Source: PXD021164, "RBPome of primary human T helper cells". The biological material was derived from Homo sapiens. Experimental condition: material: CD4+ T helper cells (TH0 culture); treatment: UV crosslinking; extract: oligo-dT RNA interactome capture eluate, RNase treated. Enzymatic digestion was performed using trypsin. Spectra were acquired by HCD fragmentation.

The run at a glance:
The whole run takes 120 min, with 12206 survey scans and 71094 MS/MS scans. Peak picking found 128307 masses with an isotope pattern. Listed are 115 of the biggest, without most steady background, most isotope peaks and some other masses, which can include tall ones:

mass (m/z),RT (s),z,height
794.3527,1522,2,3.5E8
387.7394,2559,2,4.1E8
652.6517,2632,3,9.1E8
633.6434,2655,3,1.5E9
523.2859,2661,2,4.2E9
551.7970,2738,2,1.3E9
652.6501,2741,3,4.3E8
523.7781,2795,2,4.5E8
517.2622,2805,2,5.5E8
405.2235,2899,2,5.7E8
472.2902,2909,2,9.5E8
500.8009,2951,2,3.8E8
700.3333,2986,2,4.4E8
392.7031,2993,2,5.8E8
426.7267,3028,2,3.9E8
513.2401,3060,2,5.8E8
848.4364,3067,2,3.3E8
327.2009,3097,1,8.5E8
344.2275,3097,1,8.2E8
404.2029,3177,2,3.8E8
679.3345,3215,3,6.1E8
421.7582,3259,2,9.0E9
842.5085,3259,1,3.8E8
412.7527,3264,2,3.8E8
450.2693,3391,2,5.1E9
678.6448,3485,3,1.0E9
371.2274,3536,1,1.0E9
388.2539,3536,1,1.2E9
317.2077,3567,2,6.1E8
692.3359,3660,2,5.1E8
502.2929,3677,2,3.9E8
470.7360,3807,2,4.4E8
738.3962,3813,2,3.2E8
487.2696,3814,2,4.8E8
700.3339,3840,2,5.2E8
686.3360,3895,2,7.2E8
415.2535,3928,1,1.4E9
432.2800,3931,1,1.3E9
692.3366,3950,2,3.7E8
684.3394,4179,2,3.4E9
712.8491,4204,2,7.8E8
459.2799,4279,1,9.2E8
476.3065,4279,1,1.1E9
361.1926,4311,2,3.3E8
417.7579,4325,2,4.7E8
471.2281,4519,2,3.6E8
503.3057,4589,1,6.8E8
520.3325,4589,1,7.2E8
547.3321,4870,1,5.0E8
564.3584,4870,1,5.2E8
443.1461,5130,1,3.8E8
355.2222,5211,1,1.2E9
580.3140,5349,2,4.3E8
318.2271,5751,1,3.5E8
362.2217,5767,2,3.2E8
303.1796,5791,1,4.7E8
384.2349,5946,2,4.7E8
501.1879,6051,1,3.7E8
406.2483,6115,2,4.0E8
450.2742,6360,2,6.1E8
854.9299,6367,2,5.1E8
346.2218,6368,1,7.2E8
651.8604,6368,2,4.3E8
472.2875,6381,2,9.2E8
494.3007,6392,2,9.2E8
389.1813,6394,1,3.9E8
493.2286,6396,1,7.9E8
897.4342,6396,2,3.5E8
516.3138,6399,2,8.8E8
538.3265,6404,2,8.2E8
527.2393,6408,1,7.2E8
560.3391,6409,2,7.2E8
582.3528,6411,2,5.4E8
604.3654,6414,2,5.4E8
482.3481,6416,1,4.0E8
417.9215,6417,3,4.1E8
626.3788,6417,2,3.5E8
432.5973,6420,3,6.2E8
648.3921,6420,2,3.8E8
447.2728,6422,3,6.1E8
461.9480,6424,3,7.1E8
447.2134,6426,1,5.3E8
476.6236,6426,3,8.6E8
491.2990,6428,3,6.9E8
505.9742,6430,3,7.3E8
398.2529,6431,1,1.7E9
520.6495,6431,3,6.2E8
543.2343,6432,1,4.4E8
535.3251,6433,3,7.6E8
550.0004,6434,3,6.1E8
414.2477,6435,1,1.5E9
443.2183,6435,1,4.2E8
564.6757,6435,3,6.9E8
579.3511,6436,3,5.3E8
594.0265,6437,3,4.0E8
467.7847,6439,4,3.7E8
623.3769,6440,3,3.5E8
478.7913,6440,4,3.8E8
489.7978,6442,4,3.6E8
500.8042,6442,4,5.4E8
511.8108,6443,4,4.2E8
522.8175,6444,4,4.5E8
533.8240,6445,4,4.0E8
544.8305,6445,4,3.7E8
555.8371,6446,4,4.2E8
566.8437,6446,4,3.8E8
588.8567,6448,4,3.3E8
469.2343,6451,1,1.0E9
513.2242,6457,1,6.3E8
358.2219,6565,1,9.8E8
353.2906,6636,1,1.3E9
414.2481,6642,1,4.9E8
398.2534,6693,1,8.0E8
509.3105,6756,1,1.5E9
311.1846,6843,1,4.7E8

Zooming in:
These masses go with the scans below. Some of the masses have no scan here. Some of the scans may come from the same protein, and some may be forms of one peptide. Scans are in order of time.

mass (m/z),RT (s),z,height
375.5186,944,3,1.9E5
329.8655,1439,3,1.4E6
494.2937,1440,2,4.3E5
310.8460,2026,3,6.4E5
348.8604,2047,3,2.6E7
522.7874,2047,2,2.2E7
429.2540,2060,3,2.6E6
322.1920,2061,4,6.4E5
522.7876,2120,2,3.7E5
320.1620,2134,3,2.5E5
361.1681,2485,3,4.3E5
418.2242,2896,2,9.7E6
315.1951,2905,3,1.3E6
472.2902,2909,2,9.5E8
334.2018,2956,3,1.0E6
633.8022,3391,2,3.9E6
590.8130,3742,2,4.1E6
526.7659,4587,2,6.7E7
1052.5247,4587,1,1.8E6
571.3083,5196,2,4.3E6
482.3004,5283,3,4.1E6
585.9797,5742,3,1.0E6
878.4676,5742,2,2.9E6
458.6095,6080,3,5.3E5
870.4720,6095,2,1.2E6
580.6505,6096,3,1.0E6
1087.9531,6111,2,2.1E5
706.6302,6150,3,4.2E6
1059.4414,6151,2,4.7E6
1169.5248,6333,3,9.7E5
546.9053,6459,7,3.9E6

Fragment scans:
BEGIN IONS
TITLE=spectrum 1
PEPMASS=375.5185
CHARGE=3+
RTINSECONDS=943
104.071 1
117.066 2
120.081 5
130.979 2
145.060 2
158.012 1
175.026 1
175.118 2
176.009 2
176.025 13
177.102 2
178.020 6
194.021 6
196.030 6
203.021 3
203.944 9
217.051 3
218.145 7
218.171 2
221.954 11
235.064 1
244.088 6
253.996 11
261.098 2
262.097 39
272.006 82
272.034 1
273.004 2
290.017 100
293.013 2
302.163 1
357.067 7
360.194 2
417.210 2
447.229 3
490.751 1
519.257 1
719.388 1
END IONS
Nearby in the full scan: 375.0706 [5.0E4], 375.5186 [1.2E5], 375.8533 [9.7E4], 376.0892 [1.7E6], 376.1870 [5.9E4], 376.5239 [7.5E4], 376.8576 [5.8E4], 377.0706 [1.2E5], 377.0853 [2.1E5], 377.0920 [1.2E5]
Interpreted peaks: y1 +R 175.118 | y3 +GQ 360.194 | y4 +S 447.229 | y6 +SK[Carbamidomethyl] 719.388 | y7++ +N 417.210 | y8++ +F 490.751 | y9++ +G 519.257 | b2 +SG 145.060 | a2 117.066 | imm. F 120.081
Suggested sequence: SGFNSK[Carbamidomethyl]SGQR
ID confidence: 40%
Close rivals: other, probability 60%

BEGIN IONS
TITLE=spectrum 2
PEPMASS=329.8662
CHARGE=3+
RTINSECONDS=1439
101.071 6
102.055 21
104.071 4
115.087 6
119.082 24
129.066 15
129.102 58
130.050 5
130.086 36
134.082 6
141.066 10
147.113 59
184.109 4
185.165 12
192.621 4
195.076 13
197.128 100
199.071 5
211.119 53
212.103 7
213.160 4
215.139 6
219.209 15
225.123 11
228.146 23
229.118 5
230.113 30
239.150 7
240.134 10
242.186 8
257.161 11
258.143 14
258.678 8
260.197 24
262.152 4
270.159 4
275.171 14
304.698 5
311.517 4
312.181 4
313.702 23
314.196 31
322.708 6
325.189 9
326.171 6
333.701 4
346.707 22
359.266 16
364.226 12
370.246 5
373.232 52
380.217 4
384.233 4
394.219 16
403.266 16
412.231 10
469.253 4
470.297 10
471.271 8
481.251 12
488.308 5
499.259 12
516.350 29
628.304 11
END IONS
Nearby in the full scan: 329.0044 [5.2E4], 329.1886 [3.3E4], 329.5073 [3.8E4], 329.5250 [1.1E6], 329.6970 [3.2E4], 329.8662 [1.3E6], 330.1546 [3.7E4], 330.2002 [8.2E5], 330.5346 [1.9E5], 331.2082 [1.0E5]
Interpreted peaks: y1 +K 147.113 | y2 +Q 275.171 | y3 +K 403.266 | y4 +I 516.350 | y4++ 258.678 | y5++ +Q 322.708 | y6++ +T 373.232 | y1-H2O 129.102 | y1-NH3 130.086 | y2-H2O 257.161 | y2-NH3 258.143 | y5-NH3++ 314.196 | y6-H2O++ 364.226 | b2-H2O 225.123 | b3-H2O 326.171 | a1 102.055 | a2 215.139 | internal QIK 370.246 | imm. Q 101.071
Suggested sequence: ELTQIKQK
ID confidence: 99%

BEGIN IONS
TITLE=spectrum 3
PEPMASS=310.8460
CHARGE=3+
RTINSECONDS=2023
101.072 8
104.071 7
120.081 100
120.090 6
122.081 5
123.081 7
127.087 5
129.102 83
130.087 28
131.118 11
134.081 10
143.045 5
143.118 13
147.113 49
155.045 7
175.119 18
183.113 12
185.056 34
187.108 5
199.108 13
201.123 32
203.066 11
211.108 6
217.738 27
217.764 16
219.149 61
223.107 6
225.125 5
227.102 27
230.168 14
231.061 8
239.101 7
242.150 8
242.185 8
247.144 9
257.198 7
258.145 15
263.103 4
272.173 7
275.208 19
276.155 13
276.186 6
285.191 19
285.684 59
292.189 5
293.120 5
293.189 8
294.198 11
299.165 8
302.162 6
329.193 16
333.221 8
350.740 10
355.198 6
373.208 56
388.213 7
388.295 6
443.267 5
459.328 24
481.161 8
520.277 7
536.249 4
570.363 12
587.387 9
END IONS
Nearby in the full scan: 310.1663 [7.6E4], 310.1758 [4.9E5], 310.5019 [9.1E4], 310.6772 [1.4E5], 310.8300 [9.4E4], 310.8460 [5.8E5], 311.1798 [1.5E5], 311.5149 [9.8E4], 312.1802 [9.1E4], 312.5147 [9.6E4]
Interpreted peaks: y1 +K 147.113 | y2 +K 275.208 | y3 +I 388.295 | y4 +A 459.328 | y4++ 230.168 | y5 +Q 587.387 | y5++ 294.198 | y6++ +L 350.740 | b2 +DD 231.061 | y1-H2O 129.102 | y1-NH3 130.087 | y2-H2O 257.198 | y5-NH3 570.363 | y5-NH3++ 285.684 | a2 203.066 | imm. Q 101.072
Suggested sequence: DDLQAIKK
ID confidence: 99%

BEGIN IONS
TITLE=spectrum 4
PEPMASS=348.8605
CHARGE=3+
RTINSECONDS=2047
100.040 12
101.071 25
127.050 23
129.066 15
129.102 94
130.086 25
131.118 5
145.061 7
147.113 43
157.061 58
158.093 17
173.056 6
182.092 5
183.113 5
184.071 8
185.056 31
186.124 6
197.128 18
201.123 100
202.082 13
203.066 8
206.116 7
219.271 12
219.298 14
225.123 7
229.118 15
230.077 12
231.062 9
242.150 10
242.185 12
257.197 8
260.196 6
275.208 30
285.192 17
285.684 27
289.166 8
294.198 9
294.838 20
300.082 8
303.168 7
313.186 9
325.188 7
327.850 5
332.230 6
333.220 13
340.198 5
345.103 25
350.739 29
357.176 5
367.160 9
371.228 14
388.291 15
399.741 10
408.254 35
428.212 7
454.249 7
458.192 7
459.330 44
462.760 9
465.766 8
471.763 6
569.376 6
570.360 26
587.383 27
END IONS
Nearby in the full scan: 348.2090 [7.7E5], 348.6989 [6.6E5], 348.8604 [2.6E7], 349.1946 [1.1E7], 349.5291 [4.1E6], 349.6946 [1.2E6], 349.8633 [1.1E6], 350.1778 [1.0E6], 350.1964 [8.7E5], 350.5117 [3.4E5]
Compared with scan 3, the neutral mass is about 114.04 Da heavier. The peaks in common include that scan's y1, y2, y3, y4, y5, y5++ and y6++. Moved by the same mass: scan 3's b2 to 345.103 (b3 here).
Interpreted peaks: y1 +K 147.113 | y2 +K 275.208 | y3 +I 388.291 | y4 +A 459.330 | y5 +Q 587.383 | y5++ 294.198 | y6++ +L 350.739 | y7++ +D 408.254 | y8++ +D 465.766 | b2 +[Carbamidomethyl]-GD 230.077 | b3 +D 345.103 | b4 +L 458.192 | y1-H2O 129.102 | y1-NH3 130.086 | y2-H2O 257.197 | y5-NH3 570.360 | y5-NH3++ 285.684 | y7-NH3++ 399.741 | a2 202.082 | internal LQA 313.186 | internal DLQ 357.176 | internal DLQA 428.212 | imm. Q 101.071
Suggested sequence: [Carbamidomethyl]-GDDLQAIKK
ID confidence: 85%
Close rivals: other, probability 15%

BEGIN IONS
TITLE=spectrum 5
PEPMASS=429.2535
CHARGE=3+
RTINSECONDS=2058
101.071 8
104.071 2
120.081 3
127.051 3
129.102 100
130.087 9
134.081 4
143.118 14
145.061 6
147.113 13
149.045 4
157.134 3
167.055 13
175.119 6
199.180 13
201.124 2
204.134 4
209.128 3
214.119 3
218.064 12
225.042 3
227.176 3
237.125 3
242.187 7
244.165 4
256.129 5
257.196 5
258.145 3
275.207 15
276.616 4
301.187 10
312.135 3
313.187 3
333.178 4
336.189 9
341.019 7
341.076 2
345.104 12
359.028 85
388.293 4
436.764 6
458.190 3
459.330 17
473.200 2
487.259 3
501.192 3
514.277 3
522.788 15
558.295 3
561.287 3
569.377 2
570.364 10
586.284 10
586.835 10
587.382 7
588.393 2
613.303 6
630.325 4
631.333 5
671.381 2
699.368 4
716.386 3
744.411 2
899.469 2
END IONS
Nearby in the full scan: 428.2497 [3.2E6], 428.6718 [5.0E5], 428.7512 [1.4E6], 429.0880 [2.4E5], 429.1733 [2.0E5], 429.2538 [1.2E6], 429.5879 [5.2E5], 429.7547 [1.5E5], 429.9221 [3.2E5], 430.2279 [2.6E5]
Against scan 4, the neutral mass is about 241.18 Da heavier. Shared peaks include that scan's y1, y2, y3, y4 and y5. Moved by the same mass: scan 4's b3 to 586.284 (b5 here), b4 to 699.368 (b6 here).
Interpreted peaks: y1 +K 147.113 | y2 +K 275.207 | y3 +I 388.293 | y4 +A 459.330 | y5 +Q 587.382 | y7++ +D[Carbamidomethyl]L 436.764 | y9++ +GD 522.788 | y10++ +K 586.835 | b2 +LK 242.187 | b5 +GDD[Carbamidomethyl] 586.284 | b6 +L 699.368 | y1-H2O 129.102 | y1-NH3 130.087 | y2-H2O 257.196 | y5-NH3 570.364 | y9-NH3++ 514.277 | internal LQA 313.187 | internal GDD[Carbamidomethyl] 345.104 | internal GDD[Carbamidomethyl]L 458.190 | internal KGDD[Carbamidomethyl] 473.200 | imm. Q 101.071
Suggested sequence: LKGDD[Carbamidomethyl]LQAIKK
ID confidence: 85%
Close rivals: LKGD[Carbamidomethyl]DLQAIKK, probability 5%
The peaks do not settle the modification site.

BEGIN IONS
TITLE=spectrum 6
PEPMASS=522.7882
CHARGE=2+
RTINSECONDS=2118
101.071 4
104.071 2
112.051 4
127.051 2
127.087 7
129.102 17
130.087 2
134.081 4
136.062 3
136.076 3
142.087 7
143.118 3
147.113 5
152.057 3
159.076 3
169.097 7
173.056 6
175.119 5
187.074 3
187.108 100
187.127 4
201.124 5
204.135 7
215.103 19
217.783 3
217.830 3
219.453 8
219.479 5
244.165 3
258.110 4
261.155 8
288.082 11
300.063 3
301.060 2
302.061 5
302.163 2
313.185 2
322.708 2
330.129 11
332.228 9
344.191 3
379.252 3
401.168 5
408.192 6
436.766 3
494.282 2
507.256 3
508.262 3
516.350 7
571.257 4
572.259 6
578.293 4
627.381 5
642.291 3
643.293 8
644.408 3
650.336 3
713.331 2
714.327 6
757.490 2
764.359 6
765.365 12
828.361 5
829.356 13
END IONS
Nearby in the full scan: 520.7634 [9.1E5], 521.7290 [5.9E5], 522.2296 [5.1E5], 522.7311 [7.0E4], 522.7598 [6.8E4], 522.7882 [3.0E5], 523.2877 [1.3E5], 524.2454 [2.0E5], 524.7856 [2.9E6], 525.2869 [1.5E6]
Interpreted peaks: y1 +K 147.113 | y2 +K[Carbamidomethyl] 332.228 | y4 +AI 516.350 | y5 +Q 644.408 | y5++ 322.708 | y6 +L 757.490 | y6++ 379.252 | y7++ +D 436.766 | y8++ +D 494.282 | b2 +GD 173.056 | b3 +D 288.082 | b4 +L 401.168 | y1-H2O 129.102 | y1-NH3 130.087 | y5-NH3 627.381 | imm. Q 101.071
Suggested sequence: GDDLQAIK[Carbamidomethyl]K
ID confidence: 75%
Close rivals: other, probability 25%

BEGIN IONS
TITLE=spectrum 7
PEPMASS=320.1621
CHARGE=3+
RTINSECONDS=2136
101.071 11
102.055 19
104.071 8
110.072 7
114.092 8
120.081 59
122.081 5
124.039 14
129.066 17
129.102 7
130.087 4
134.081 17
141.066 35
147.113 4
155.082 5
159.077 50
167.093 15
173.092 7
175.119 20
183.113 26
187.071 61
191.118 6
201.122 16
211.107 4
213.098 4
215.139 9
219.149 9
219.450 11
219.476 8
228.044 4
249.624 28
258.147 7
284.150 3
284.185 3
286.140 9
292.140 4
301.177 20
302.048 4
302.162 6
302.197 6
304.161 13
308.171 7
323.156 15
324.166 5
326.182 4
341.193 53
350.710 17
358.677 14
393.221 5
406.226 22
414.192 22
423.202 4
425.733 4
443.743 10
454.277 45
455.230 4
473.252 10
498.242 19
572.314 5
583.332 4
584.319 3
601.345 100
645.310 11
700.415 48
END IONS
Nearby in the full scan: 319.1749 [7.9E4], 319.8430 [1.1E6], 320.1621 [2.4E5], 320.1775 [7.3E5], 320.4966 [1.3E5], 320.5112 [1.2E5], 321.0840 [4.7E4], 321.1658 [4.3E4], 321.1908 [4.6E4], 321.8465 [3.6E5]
Interpreted peaks: y1 +R 175.119 | y2 +E 304.161 | y3 +H[Carbamidomethyl] 498.242 | y3++ 249.624 | y4 +F 645.310 | y4++ 323.156 | y5++ +A 358.677 | y6++ +E 423.202 | y6-H2O++ 414.192 | a2 215.139 | imm. E 102.055 | imm. H 110.072 | imm. F 120.081
Suggested sequence: LEAFH[Carbamidomethyl]ER
ID confidence: 75%
Close rivals: other, probability 25%

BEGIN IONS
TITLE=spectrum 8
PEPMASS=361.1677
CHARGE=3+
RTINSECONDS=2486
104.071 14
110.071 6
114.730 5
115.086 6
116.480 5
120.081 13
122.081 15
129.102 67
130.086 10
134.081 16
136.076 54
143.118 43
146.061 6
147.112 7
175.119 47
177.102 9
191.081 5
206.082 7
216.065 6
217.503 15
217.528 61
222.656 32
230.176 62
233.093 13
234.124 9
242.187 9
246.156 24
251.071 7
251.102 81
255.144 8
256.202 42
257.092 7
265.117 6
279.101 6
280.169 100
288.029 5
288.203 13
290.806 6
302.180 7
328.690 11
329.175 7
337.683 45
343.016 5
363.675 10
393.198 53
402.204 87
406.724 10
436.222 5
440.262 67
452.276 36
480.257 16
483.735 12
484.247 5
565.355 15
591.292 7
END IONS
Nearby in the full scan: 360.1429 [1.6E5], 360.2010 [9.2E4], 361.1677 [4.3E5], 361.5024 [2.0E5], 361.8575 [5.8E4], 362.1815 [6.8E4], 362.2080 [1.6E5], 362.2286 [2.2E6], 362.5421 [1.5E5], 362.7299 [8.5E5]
Interpreted peaks: y1 +R 175.119 | y2 +L 288.203 | y3++ +R 222.656 | y4++ +D 280.169 | y5++ +D 337.683 | y6++ +E 402.204 | y7++ +Y 483.735 | b2 +DY 279.101 | y6-H2O++ 393.198 | a2 251.102 | imm. Y 136.076
Suggested sequence: DYEDDRLR
ID confidence: 99%

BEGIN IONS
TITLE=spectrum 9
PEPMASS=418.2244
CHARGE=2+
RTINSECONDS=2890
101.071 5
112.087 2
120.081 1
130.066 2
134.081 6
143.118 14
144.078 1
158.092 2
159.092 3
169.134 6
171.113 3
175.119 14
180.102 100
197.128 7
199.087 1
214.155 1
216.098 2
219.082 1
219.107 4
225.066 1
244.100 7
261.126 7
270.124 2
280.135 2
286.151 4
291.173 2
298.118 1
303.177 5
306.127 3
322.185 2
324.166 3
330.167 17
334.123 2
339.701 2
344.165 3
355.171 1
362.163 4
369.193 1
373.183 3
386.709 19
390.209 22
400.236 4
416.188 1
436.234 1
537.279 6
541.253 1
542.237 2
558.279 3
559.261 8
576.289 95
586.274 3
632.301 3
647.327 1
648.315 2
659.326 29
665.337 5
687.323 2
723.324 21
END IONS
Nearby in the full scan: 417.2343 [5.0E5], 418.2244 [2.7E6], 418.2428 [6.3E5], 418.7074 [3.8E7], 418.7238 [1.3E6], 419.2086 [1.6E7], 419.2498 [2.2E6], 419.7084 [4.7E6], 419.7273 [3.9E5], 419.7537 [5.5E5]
Interpreted peaks: y1 +R 175.119 | y2 +F 322.185 | y3 +N 436.234 | y4 +T 537.279 | y5 +Q 665.337 | b2 +GL 171.113 | y1-NH3 158.092 | y5-H2O 647.327 | y5-NH3 648.315 | y5-H2O++ 324.166 | a2 143.118 | imm. Q 101.071 | imm. R-NH3 112.087 | imm. F 120.081
Suggested sequence: GLQTNFR
ID confidence: 90%

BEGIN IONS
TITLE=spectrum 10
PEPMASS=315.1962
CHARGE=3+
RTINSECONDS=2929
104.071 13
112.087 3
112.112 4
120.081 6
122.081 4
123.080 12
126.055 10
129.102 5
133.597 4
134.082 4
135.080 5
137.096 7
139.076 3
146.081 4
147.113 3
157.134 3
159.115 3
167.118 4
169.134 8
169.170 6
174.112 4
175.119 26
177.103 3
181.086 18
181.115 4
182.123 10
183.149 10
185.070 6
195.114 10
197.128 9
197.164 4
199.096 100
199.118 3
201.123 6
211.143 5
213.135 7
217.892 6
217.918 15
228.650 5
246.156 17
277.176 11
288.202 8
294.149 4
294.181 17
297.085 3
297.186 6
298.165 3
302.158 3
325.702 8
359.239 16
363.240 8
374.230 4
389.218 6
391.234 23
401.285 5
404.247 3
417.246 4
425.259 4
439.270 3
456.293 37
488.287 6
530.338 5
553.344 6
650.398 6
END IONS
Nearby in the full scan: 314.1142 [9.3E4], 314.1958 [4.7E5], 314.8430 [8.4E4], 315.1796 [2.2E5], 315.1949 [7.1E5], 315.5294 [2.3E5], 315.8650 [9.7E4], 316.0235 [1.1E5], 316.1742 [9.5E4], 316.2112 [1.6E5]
Interpreted peaks: y1 +R 175.119 | y2 +A 246.156 | y3 +I 359.239 | y4 +P 456.293 | y4++ 228.650 | y5 +P 553.344 | y5++ 277.176 | y6 +P 650.398 | y6++ 325.702 | y7++ +P 374.230 | b2 +VP 197.128 | b3 +P 294.181 | b4 +P 391.234 | b5 +P 488.287 | y4-NH3 439.270 | a2 169.134 | a4 363.240 | internal PPPP 389.218 | imm. R-NH3 112.087
Suggested sequence: VPPPPPIAR
ID confidence: 99%

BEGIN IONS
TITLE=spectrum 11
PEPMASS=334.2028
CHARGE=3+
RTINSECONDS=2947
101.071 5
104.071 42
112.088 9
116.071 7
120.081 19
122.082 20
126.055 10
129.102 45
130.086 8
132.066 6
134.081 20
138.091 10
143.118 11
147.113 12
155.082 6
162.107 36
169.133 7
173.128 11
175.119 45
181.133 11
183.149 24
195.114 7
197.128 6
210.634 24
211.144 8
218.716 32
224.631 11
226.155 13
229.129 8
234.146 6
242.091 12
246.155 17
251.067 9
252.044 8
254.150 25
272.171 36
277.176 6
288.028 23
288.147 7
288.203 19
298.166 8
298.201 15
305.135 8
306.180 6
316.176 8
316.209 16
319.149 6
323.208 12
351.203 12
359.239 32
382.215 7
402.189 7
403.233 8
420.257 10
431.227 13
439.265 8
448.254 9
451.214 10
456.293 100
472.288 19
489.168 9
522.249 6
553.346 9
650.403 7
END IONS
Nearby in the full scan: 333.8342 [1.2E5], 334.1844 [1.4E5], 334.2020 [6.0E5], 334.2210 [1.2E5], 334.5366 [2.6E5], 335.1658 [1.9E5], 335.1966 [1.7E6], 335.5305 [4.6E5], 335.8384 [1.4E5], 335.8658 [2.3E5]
Compared with scan 10, the neutral mass is about 57.02 Da heavier. The peaks in common include that scan's y1, y2, y3, y4, y5, y5++ and y6. Shifted by that mass: that scan's b2 to 254.150, b3 to 351.203, b4 to 448.254.
Interpreted peaks: y1 +R 175.119 | y2 +A 246.155 | y3 +I 359.239 | y4 +P 456.293 | y5 +P 553.346 | y5++ 277.176 | y6 +P 650.403 | b2 +[Carbamidomethyl]-VP 254.150 | b3 +P 351.203 | b4 +P 448.254 | y2-NH3 229.129 | y4-NH3 439.265 | a1 129.102 | a2 226.155 | a3 323.208 | a4 420.257 | imm. R-NH3 112.088
Suggested sequence: [Carbamidomethyl]-VPPPPPIAR
ID confidence: 60%
Close rivals: other, probability 40%

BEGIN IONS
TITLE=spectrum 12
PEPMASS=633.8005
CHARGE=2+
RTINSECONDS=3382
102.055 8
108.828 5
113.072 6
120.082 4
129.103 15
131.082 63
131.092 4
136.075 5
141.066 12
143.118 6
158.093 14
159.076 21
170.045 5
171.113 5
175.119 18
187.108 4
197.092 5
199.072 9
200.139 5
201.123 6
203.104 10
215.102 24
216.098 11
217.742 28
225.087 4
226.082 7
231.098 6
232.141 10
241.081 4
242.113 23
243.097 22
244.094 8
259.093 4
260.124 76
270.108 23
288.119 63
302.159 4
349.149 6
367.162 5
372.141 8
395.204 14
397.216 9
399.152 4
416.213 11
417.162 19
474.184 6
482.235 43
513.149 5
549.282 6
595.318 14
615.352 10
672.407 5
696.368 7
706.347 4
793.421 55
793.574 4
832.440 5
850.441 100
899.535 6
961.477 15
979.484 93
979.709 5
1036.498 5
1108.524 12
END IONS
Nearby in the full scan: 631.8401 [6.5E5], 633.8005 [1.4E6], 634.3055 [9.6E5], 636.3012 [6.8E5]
Interpreted peaks: y1 +R 175.119 | y2 +G 232.141 | y3 +Y 395.204 | y4 +S 482.235 | y5 +L 595.318 | y6 +T 696.368 | y7 +P 793.421 | y7++ 397.216 | y8 +G 850.441 | y9 +E 979.484 | y10 +E 1108.524 | b1 +[Carbamidomethyl]-T 159.076 | b2 +E 288.119 | b3 +E 417.162 | b4 +G 474.184 | y1-NH3 158.093 | y9-H2O 961.477 | b2-H2O 270.108 | b3-H2O 399.152 | a1 131.082 | a2 260.124 | internal LS 201.123 | internal EE-CO 231.098 | internal EE-H2O 241.081 | internal EE 259.093 | imm. E 102.055 | imm. Y 136.075
Suggested sequence: [Carbamidomethyl]-TEEGPTLSYGR
ID confidence: 80%
Close rivals: other, probability 20%

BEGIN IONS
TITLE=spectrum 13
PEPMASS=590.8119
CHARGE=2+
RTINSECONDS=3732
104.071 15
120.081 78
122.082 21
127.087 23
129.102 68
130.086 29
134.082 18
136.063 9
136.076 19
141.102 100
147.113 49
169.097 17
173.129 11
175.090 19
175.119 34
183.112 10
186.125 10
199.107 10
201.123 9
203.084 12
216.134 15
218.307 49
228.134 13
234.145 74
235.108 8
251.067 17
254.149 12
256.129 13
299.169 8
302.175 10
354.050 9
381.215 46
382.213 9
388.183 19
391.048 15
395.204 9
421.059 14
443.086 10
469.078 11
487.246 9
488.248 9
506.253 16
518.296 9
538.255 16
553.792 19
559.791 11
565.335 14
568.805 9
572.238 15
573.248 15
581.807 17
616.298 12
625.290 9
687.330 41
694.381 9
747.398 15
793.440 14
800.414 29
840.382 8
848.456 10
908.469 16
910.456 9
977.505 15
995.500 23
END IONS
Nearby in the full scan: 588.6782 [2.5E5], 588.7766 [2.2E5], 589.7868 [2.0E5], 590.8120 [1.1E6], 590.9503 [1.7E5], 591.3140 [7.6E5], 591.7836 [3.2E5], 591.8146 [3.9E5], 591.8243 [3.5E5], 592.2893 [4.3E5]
Interpreted peaks: y1 +K 147.113 | y2 +S 234.145 | y3 +F 381.215 | y5 +AI 565.335 | y6 +E 694.381 | y7 +V 793.440 | y8 +D 908.469 | y9 +S 995.500 | b1 +[Carbamidomethyl]-K 186.125 | b3 +SD 388.183 | b4 +V 487.246 | b5 +E 616.298 | b6 +A 687.330 | b7 +I 800.414 | y1-H2O 129.102 | y1-NH3 130.086 | y2-H2O 216.134 | y9-H2O 977.505 | b2-NH3 256.129 | precursor-H2O++ 581.807 | internal FS 235.108 | imm. F 120.081
Suggested sequence: [Carbamidomethyl]-KSDVEAIFSK
ID confidence: 80%
Close rivals: K[Carbamidomethyl]SDVEAIFSK, probability 10%
The peaks do not settle the modification site.

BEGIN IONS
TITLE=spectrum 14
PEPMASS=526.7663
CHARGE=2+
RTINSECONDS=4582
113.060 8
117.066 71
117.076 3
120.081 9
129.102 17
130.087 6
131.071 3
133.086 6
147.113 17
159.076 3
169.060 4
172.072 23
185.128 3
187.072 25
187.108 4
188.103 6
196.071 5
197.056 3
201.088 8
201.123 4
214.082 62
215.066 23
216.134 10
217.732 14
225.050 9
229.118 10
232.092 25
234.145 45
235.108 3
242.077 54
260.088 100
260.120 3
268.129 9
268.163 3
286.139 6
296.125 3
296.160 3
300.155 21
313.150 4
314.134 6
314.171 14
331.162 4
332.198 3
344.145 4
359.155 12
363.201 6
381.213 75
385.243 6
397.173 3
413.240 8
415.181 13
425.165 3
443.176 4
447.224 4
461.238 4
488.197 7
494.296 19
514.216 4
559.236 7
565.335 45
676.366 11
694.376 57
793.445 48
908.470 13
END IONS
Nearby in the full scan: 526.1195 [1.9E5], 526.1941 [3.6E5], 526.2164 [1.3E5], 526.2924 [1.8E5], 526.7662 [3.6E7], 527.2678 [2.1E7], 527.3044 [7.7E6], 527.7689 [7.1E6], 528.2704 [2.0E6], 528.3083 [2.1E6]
Interpreted peaks: y1 +K 147.113 | y2 +S 234.145 | y3 +F 381.213 | y4 +I 494.296 | y5 +A 565.335 | y6 +E 694.376 | y7 +V 793.445 | y8 +D 908.470 | b2 +[Carbamidomethyl]-SD 260.088 | b3 +V 359.155 | b4 +E 488.197 | b5 +A 559.236 | y1-H2O 129.102 | y1-NH3 130.087 | y2-H2O 216.134 | y3-H2O 363.201 | y6-H2O 676.366 | b2-H2O 242.077 | a1 117.066 | a2 232.092 | a3 331.162 | internal AI 185.128 | internal EA 201.088 | internal VE-CO 201.123 | internal VE 229.118 | internal FS 235.108 | internal EAI-H2O 296.160 | internal VEA 300.155 | internal EAI 314.171 | internal AIF 332.198 | internal DVE 344.145 | internal VEAI 413.240 | internal DVEA 415.181 | internal EAIF 461.238 | imm. F 120.081
Suggested sequence: [Carbamidomethyl]-SDVEAIFSK
ID confidence: 90%

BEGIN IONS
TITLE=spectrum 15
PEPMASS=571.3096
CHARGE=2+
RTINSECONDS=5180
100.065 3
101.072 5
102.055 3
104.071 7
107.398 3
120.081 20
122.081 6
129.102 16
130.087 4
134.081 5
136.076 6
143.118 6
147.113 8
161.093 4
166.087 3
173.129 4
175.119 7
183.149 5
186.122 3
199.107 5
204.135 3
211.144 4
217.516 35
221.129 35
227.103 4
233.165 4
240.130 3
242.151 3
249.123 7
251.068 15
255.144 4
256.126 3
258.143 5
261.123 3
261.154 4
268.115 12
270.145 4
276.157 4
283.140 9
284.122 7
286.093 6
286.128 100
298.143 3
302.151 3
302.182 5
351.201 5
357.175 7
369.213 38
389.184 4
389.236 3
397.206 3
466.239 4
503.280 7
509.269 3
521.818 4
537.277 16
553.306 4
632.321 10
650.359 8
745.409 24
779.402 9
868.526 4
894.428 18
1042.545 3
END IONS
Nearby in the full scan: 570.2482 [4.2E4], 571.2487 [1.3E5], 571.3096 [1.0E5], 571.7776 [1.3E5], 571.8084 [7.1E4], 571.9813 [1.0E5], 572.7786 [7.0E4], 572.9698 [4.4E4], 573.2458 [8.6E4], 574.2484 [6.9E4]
Interpreted peaks: y1 +K 147.113 | y2 +E 276.157 | y3 +L 389.236 | y4 +N 503.280 | y5 +E 632.321 | y6 +L 745.409 | y9 +D[Dehydrated]SL 1042.545 | b3 +VD[Dehydrated]S 284.122 | b4 +L 397.206 | y1-H2O 129.102 | y1-NH3 130.087 | y2-H2O 258.143 | a3 256.126 | a4 369.213 | imm. E 102.055
Suggested sequence: VD[Dehydrated]SLLENLEK
ID confidence: 30%
Close rivals: VDS[Dehydrated]LLENLEK, probability 5%; other, probability 65%
The peaks do not settle the modification site.

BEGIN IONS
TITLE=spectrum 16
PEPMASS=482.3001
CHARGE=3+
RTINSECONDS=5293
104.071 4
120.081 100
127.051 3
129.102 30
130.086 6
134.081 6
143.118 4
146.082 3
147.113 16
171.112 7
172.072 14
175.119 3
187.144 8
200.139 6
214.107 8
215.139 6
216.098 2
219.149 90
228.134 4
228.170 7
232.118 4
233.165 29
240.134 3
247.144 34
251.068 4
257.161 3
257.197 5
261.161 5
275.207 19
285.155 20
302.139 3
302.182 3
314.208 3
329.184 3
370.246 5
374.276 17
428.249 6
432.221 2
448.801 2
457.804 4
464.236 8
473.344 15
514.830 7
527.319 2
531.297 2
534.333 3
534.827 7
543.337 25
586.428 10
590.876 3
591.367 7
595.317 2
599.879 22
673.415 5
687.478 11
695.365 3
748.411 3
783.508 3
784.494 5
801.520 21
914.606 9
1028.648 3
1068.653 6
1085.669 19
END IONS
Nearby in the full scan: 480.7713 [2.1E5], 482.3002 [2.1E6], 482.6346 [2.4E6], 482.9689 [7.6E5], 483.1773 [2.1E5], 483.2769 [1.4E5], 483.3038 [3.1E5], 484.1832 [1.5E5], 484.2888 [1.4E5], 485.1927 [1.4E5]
Interpreted peaks: y1 +K 147.113 | y2 +K 275.207 | y3 +V 374.276 | y4 +V 473.344 | y5 +L 586.428 | y6 +T 687.478 | y7 +N 801.520 | y8 +L 914.606 | y8++ 457.804 | y9 +N 1028.648 | y9++ 514.830 | y10 +G 1085.669 | y10++ 543.337 | y11++ +I 599.879 | y12++ +F 673.415 | b2 +VF 247.144 | b5 +IGN 531.297 | y1-H2O 129.102 | y1-NH3 130.086 | y2-H2O 257.197 | y7-H2O 783.508 | y7-NH3 784.494 | y8-H2O++ 448.801 | y10-H2O++ 534.333 | y10-NH3++ 534.827 | y11-H2O++ 590.876 | y11-NH3++ 591.367 | a2 219.149 | internal IG-CO 143.118 | internal IG 171.112 | internal GN 172.072 | internal TL-CO 187.144 | internal NL-CO 200.139 | internal TL 215.139 | internal NT 216.098 | internal NL 228.134 | internal VK 228.170 | internal FI-CO 233.165 | internal FI 261.161 | internal IGN 285.155 | internal TLV 314.208 | internal LNT 329.184 | internal NTLV 428.249 | internal FIGN 432.221 | imm. F 120.081
Suggested sequence: VFIGNLNTLVVKK
ID confidence: 99%

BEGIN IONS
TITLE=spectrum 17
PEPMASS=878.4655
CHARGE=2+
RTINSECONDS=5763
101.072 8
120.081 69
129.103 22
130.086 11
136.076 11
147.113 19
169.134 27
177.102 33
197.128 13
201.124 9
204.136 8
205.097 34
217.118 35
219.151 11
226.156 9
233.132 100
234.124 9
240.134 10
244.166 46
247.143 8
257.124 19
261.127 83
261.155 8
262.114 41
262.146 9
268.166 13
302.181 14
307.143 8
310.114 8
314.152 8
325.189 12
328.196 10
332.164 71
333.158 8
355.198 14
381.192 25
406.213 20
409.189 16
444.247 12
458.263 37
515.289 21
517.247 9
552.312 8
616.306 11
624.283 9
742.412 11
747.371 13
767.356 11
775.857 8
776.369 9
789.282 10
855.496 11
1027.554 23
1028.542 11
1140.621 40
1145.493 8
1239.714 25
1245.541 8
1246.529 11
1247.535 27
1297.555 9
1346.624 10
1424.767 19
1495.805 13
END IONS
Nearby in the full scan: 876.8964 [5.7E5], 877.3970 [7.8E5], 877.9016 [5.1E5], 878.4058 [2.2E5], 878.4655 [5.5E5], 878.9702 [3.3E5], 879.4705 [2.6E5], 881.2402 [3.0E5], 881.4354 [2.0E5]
Interpreted peaks: y1 +K 147.113 | y2 +P 244.166 | y4 +AE 444.247 | y5 +A 515.289 | y7 +NL 742.412 | y8 +I 855.496 | y9 +D[Carbamidomethyl] 1027.554 | y10 +L 1140.621 | y11 +V 1239.714 | y13 +GQ 1424.767 | y14 +A 1495.805 | b2 +M[Oxidation]I 261.127 | b3 +A 332.164 | b5 +GQ 517.247 | b6 +V 616.306 | y1-H2O 129.103 | y1-NH3 130.086 | y2-H2O 226.156 | y3-H2O 355.198 | b2-CH4SO 197.128 | b3-CH4SO 268.166 | b3-H2O 314.152 | b4-CH4SO 325.189 | b6-CH4SO 552.312 | a2 233.132 | internal AGQ 257.124 | imm. Q 101.072
Suggested sequence: M[Oxidation]IAGQVLD[Carbamidomethyl]INLAAEPK
ID confidence: 90%

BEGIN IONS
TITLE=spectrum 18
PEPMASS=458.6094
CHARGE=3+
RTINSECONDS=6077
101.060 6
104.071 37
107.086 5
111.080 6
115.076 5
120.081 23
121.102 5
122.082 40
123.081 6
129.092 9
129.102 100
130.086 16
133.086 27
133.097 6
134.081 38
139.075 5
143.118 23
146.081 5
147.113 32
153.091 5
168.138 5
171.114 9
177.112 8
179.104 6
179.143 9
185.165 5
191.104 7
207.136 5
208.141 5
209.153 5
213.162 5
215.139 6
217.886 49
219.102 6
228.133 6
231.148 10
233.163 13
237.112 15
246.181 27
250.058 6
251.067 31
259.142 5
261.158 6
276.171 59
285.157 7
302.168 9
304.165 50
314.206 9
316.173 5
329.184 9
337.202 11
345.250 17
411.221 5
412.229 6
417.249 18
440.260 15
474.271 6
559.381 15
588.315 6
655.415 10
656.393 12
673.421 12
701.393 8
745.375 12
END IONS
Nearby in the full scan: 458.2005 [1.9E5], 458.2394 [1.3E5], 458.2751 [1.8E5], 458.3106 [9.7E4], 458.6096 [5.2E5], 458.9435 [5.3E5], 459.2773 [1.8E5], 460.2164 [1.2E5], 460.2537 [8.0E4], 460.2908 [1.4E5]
Interpreted peaks: y1 +K 147.113 | y2 +V 246.181 | y3 +V 345.250 | y5 +TL 559.381 | y6 +N 673.421 | b2 +[Carbamidomethyl]-VF 304.165 | b3 +I 417.249 | b4 +G 474.271 | b5 +N 588.315 | b6 +L 701.393 | y1-NH3 130.086 | y6-H2O 655.415 | y6-NH3 656.393 | a1 129.102 | a2 276.171 | internal IG-CO 143.118 | internal IG 171.114 | internal LV-CO 185.165 | internal LV 213.162 | internal TL 215.139 | internal NL 228.133 | internal FI-CO 233.163 | internal FI 261.158 | internal IGN 285.157 | internal TLV 314.206 | internal LNT 329.184 | imm. F 120.081
Suggested sequence: [Carbamidomethyl]-VFIGNLNTLVVK
ID confidence: 70%
Close rivals: other, probability 30%

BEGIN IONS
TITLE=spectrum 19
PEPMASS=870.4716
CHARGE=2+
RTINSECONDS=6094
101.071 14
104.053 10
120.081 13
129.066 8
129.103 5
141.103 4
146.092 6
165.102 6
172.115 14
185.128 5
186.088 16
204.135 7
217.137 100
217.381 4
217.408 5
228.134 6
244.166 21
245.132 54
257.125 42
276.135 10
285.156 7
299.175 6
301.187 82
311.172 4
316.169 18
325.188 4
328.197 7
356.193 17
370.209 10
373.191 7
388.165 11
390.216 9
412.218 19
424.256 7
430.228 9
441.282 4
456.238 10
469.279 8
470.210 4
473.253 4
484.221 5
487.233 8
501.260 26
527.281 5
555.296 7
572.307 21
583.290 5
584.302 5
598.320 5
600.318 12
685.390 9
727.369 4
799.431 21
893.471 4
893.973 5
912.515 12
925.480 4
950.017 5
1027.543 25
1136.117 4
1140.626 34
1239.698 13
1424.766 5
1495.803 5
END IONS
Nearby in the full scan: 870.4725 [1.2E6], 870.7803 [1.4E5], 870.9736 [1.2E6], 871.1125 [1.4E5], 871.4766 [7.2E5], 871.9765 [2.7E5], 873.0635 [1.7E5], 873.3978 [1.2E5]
Against scan 17, this peptide measures about 15.99 Da lighter. The peaks in common include that scan's y2, y9, y10, y13 and y14. Moved by the same mass: scan 17's b2 to 245.132, b3 to 316.169, b6 to 600.318.
Interpreted peaks: y2 +PK 244.166 | y3 +E[Carbamidomethyl] 430.228 | y5 +AA 572.307 | y6 +L 685.390 | y7 +N 799.431 | y8 +I 912.515 | y9 +D 1027.543 | y10 +L 1140.626 | y13 +GQV 1424.766 | y14 +A 1495.803 | b2 +MI 245.132 | b3 +A 316.169 | b4 +G 373.191 | b6 +QV 600.318 | y1-H2O 129.103 | y3-H2O 412.218 | b5-NH3 484.221 | b6-NH3 583.290 | a2 217.137 | internal AG 129.066 | internal IA 185.128 | internal GQ 186.088 | internal QV 228.134 | internal AGQ 257.125 | internal GQV 285.156 | internal AGQV 356.193 | internal IAGQ 370.209 | imm. Q 101.071 | imm. M 104.053
Suggested sequence: MIAGQVLDINLAAE[Carbamidomethyl]PK
ID confidence: 60%
Close rivals: MIAGQVLDINLAAEPK[Carbamidomethyl], probability 10%; other, probability 30%
The peaks do not settle the modification site.

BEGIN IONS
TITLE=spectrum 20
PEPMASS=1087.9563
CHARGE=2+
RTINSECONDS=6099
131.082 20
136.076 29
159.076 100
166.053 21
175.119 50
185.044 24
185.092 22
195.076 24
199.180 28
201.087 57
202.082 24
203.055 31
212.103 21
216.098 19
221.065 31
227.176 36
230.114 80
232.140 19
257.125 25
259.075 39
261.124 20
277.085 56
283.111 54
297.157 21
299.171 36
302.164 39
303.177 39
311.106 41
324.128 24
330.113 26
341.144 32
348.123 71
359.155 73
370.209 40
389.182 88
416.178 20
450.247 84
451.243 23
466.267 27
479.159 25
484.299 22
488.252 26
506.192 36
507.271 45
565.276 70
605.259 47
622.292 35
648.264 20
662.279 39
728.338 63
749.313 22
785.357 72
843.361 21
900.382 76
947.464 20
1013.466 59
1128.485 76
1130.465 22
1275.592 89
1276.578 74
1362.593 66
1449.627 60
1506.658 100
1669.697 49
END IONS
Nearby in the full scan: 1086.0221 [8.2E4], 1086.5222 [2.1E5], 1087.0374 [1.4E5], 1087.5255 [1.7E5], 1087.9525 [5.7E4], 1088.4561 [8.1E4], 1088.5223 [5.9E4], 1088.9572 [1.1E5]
Interpreted peaks: y1 +R 175.119 | y2 +Q 303.177 | y3 +F 450.247 | y4 +D[Carbamidomethyl] 622.292 | y5 +Y 785.357 | y6 +D 900.382 | y7 +L 1013.466 | y8 +D 1128.485 | y10 +SF 1362.593 | y11 +S 1449.627 | y12 +G 1506.658 | y13 +Y 1669.697 | b2 +SA 159.076 | b3 +A 230.114 | b4 +E 359.155 | b5 +M[Oxidation] 506.192 | y4-NH3 605.259 | b3-H2O 212.103 | b4-H2O 341.144 | b7-CH4SO 662.279 | b8-CH4SO 749.313 | a2 131.082 | internal AE 201.087 | internal EM[Oxidation]-H2O 259.075 | internal EM[Oxidation] 277.085 | internal M[Oxidation]Y-CO 283.111 | internal M[Oxidation]Y 311.106 | internal AEM[Oxidation]-H2O 330.113 | internal AEM[Oxidation] 348.123 | imm. Y 136.076
Suggested sequence: SAAEM[Oxidation]YGSSFDLDYD[Carbamidomethyl]FQR
ID confidence: 45%
Close rivals: SAAEM[Oxidation]YGSSFDLD[Carbamidomethyl]YDFQR, probability 30%; other, probability 25%
The peaks do not settle the modification site.

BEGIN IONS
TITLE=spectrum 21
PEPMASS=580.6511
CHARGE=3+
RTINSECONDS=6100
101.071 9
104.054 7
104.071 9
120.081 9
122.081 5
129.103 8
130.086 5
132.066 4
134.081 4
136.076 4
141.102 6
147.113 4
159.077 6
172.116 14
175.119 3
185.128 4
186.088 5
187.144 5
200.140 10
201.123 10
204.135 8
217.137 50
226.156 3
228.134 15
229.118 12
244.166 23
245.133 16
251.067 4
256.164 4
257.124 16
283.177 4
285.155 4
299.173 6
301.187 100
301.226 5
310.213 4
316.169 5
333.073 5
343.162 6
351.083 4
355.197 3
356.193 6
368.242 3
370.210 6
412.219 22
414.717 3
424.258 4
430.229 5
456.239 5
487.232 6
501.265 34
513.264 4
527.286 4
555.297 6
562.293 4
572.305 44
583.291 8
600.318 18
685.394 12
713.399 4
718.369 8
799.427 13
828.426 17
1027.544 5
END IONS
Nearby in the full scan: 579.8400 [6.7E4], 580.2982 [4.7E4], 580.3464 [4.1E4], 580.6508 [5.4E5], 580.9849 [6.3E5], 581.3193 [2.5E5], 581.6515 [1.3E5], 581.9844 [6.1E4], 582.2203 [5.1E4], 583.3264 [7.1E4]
Compared with scan 17, this peptide measures about 15.98 Da lighter. Shared peaks include scan 17's y1, y2 and y9. Moved by the same mass: that scan's b3 to 316.169, b6 to 600.318.
Interpreted peaks: y1 +K 147.113 | y2 +P 244.166 | y3 +E[Carbamidomethyl] 430.229 | y4 +A 501.265 | y5 +A 572.305 | y6 +L 685.394 | y7 +N 799.427 | y9 +DI 1027.544 | b2 +MI 245.133 | b3 +A 316.169 | b6 +GQV 600.318 | b7 +L 713.399 | b8 +D 828.426 | y1-H2O 129.103 | y1-NH3 130.086 | y2-H2O 226.156 | y3-H2O 412.219 | b6-NH3 583.291 | a2 217.137 | internal IA 185.128 | internal GQ 186.088 | internal QV-CO 200.140 | internal LD-CO 201.123 | internal QV 228.134 | internal LD 229.118 | internal LAA 256.164 | internal AGQ 257.124 | internal GQV 285.155 | internal NLA 299.173 | internal DIN 343.162 | internal AGQV 356.193 | internal IAGQ 370.210 | imm. Q 101.071 | imm. M 104.054
Suggested sequence: MIAGQVLDINLAAE[Carbamidomethyl]PK
ID confidence: 65%
Close rivals: other, probability 35%

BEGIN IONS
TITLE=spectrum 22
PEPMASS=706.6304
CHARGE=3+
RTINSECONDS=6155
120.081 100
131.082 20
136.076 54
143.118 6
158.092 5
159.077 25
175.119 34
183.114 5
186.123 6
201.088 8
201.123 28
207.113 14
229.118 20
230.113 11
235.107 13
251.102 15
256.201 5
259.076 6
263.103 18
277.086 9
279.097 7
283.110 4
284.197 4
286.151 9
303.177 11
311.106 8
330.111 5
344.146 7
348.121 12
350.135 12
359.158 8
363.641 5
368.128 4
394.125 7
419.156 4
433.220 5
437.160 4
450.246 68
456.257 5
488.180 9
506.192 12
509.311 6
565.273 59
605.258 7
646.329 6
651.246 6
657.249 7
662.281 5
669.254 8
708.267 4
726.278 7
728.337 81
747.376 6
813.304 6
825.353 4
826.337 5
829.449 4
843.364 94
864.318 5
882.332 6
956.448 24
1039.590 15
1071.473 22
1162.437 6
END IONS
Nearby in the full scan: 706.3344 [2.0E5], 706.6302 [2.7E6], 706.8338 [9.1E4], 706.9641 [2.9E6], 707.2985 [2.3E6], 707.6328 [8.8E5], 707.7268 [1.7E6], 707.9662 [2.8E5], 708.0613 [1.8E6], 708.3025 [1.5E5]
Interpreted peaks: y1 +R 175.119 | y2 +Q 303.177 | y3 +F 450.246 | y4 +D 565.273 | y5 +Y 728.337 | y6 +D 843.364 | y7 +L 956.448 | y8 +D 1071.473 | b2 +SA 159.077 | b3 +A 230.113 | b4 +E 359.158 | b5 +M[Oxidation] 506.192 | b6 +Y 669.254 | b7 +G 726.278 | b8 +S 813.304 | b11 +SFD 1162.437 | y1-NH3 158.092 | y2-NH3 286.151 | y3-NH3 433.220 | y6-H2O 825.353 | y6-NH3 826.337 | b5-H2O 488.180 | b6-CH4SO 605.258 | b6-H2O 651.246 | b7-CH4SO 662.281 | b7-H2O 708.267 | b9-H2O 882.332 | a2 131.082 | internal AE 201.088 | internal DL-CO 201.123 | internal SF-CO 207.113 | internal DL 229.118 | internal SF 235.107 | internal DY-CO 251.102 | internal EM[Oxidation]-H2O 259.076 | internal FD 263.103 | internal EM[Oxidation] 277.086 | internal DY 279.097 | internal M[Oxidation]Y-CO 283.110 | internal M[Oxidation]Y 311.106 | internal AEM[Oxidation]-H2O 330.111 | internal DLD 344.146 | internal AEM[Oxidation] 348.121 | internal SFD 350.135 | internal M[Oxidation]YG 368.128 | internal DYD 394.125 | internal AAEM[Oxidation] 419.156 | imm. F 120.081 | imm. Y 136.076
Suggested sequence: SAAEM[Oxidation]YGSSFDLDYDFQR
ID confidence: 99%

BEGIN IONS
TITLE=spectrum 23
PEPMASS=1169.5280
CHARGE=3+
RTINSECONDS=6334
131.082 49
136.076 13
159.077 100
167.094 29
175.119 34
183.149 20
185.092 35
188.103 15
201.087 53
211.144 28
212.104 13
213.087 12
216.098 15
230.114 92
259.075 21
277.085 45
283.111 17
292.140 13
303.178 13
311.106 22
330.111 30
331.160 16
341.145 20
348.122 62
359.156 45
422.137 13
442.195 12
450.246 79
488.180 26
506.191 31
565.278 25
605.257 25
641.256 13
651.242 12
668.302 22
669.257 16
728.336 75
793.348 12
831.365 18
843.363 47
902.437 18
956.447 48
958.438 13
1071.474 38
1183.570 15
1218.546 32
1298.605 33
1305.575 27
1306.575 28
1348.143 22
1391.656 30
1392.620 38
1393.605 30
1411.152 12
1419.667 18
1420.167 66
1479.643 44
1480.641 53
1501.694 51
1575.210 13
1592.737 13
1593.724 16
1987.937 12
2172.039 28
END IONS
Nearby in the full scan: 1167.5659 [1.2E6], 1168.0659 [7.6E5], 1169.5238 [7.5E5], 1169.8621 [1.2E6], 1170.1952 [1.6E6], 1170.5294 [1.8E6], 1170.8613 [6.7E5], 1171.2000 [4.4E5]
Interpreted peaks: y1 +R 175.119 | y2 +Q 303.178 | y3 +F 450.246 | y4 +D 565.278 | y5 +Y 728.336 | y6 +D 843.363 | y7 +L 956.447 | y8 +D 1071.474 | y9 +F 1218.546 | y10 +S 1305.575 | y11 +S 1392.620 | y12 +S 1479.643 | y13 +L 1592.737 | y25++ 1419.667 | b2 +SA 159.077 | b3 +A 230.114 | b4 +E 359.156 | b5 +M[Oxidation] 506.191 | b6 +Y 669.257 | y25-NH3++ 1411.152 | b3-H2O 212.104 | b4-H2O 341.145 | b5-CH4SO 442.195 | b5-H2O 488.180 | b6-CH4SO 605.257 | b6-H2O 651.242 | a2 131.082 | a4 331.160 | a6 641.256 | internal PL-CO 183.149 | internal PS 185.092 | internal AE 201.087 | internal PL 211.144 | internal EM[Oxidation]-H2O 259.075 | internal EM[Oxidation] 277.085 | internal M[Oxidation]Y-CO 283.111 | internal H[Carbamidomethyl]P 292.140 | internal M[Oxidation]Y 311.106 | internal AEM[Oxidation]-H2O 330.111 | internal AEM[Oxidation] 348.122 | imm. Y 136.076 | y10 M+1 1306.575 | y12 M+1 1480.641
Suggested sequence: SAAEM[Oxidation]YGSVTEH[Carbamidomethyl]PSPSPLLSSSFDLDYDFQR
ID confidence: 50%
Close rivals: SAAEM[Oxidation]YGSVTE[Carbamidomethyl]HPSPSPLLSSSFDLDYDFQR, probability 15%; other, probability 35%
The peaks do not settle the modification site.

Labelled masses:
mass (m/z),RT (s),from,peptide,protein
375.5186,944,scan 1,SGFNSK[Carbamidomethyl]SGQR (only a guess),"HNRNPC, if the peptide is right"
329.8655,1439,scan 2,ELTQIKQK,HNRNPC (or a close relative)
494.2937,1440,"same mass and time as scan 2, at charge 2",ELTQIKQK,HNRNPC (or a close relative)
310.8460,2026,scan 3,DDLQAIKK,HNRNPC
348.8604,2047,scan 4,[Carbamidomethyl]-GDDLQAIKK,HNRNPC
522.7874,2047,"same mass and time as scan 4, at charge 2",[Carbamidomethyl]-GDDLQAIKK,HNRNPC
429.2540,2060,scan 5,LKGDD[Carbamidomethyl]LQAIKK (site uncertain),HNRNPC
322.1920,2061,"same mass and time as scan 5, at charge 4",LKGDD[Carbamidomethyl]LQAIKK (site uncertain),HNRNPC
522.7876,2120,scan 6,GDDLQAIK[Carbamidomethyl]K (uncertain),"HNRNPC, if the peptide is right"
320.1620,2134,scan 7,LEAFH[Carbamidomethyl]ER (uncertain),"SAFB2, if the peptide is right"
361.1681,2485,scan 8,DYEDDRLR,MATR3
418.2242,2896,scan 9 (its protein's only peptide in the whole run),GLQTNFR,APOBEC3D (rests on one peptide)
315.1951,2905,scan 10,VPPPPPIAR,HNRNPC
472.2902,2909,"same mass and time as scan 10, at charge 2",VPPPPPIAR,HNRNPC
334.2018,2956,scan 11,[Carbamidomethyl]-VPPPPPIAR (uncertain),"HNRNPC, if the peptide is right"
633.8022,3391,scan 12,[Carbamidomethyl]-TEEGPTLSYGR (uncertain),"MATR3, if the peptide is right"
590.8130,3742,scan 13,[Carbamidomethyl]-KSDVEAIFSK (site uncertain),HNRNPC (or a close relative)
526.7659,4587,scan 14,[Carbamidomethyl]-SDVEAIFSK,HNRNPC (or a close relative)
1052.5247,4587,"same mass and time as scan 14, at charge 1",[Carbamidomethyl]-SDVEAIFSK,HNRNPC (or a close relative)
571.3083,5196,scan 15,VD[Dehydrated]SLLENLEK (only a guess),"HNRNPC (or a close relative), if the peptide is right"
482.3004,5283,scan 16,VFIGNLNTLVVKK,HNRNPC (or a close relative)
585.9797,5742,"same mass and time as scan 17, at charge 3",M[Oxidation]IAGQVLD[Carbamidomethyl]INLAAEPK,HNRNPC
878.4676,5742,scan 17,M[Oxidation]IAGQVLD[Carbamidomethyl]INLAAEPK,HNRNPC
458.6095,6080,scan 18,[Carbamidomethyl]-VFIGNLNTLVVK (uncertain),"HNRNPC (or a close relative), if the peptide is right"
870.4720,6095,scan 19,MIAGQVLDINLAAE[Carbamidomethyl]PK (uncertain),"HNRNPC, if the peptide is right"
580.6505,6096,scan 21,MIAGQVLDINLAAE[Carbamidomethyl]PK (uncertain),"HNRNPC, if the peptide is right"
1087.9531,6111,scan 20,SAAEM[Oxidation]YGSSFDLDYD[Carbamidomethyl]FQR (only a guess),"a variant or close relative of HNRNPC, if the peptide is right"
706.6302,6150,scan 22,SAAEM[Oxidation]YGSSFDLDYDFQR,a variant or close relative of HNRNPC
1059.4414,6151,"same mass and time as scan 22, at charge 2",SAAEM[Oxidation]YGSSFDLDYDFQR,a variant or close relative of HNRNPC
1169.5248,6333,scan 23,SAAEM[Oxidation]YGSVTEH[Carbamidomethyl]PSPSPLLSSSFDLDYDFQR (only a guess),"HNRNPC, if the peptide is right"
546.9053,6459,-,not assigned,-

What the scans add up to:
- Scans 2, 3, 4, 5, 10, 13, 14, 16, 17 and 22: 10 peptides of Heterogeneous nuclear ribonucleoproteins C1/C2 (HNRNPC, P07910) or of its close relatives. Scans 1, 6, 11, 15, 18, 19, 20, 21 and 23 may belong here too.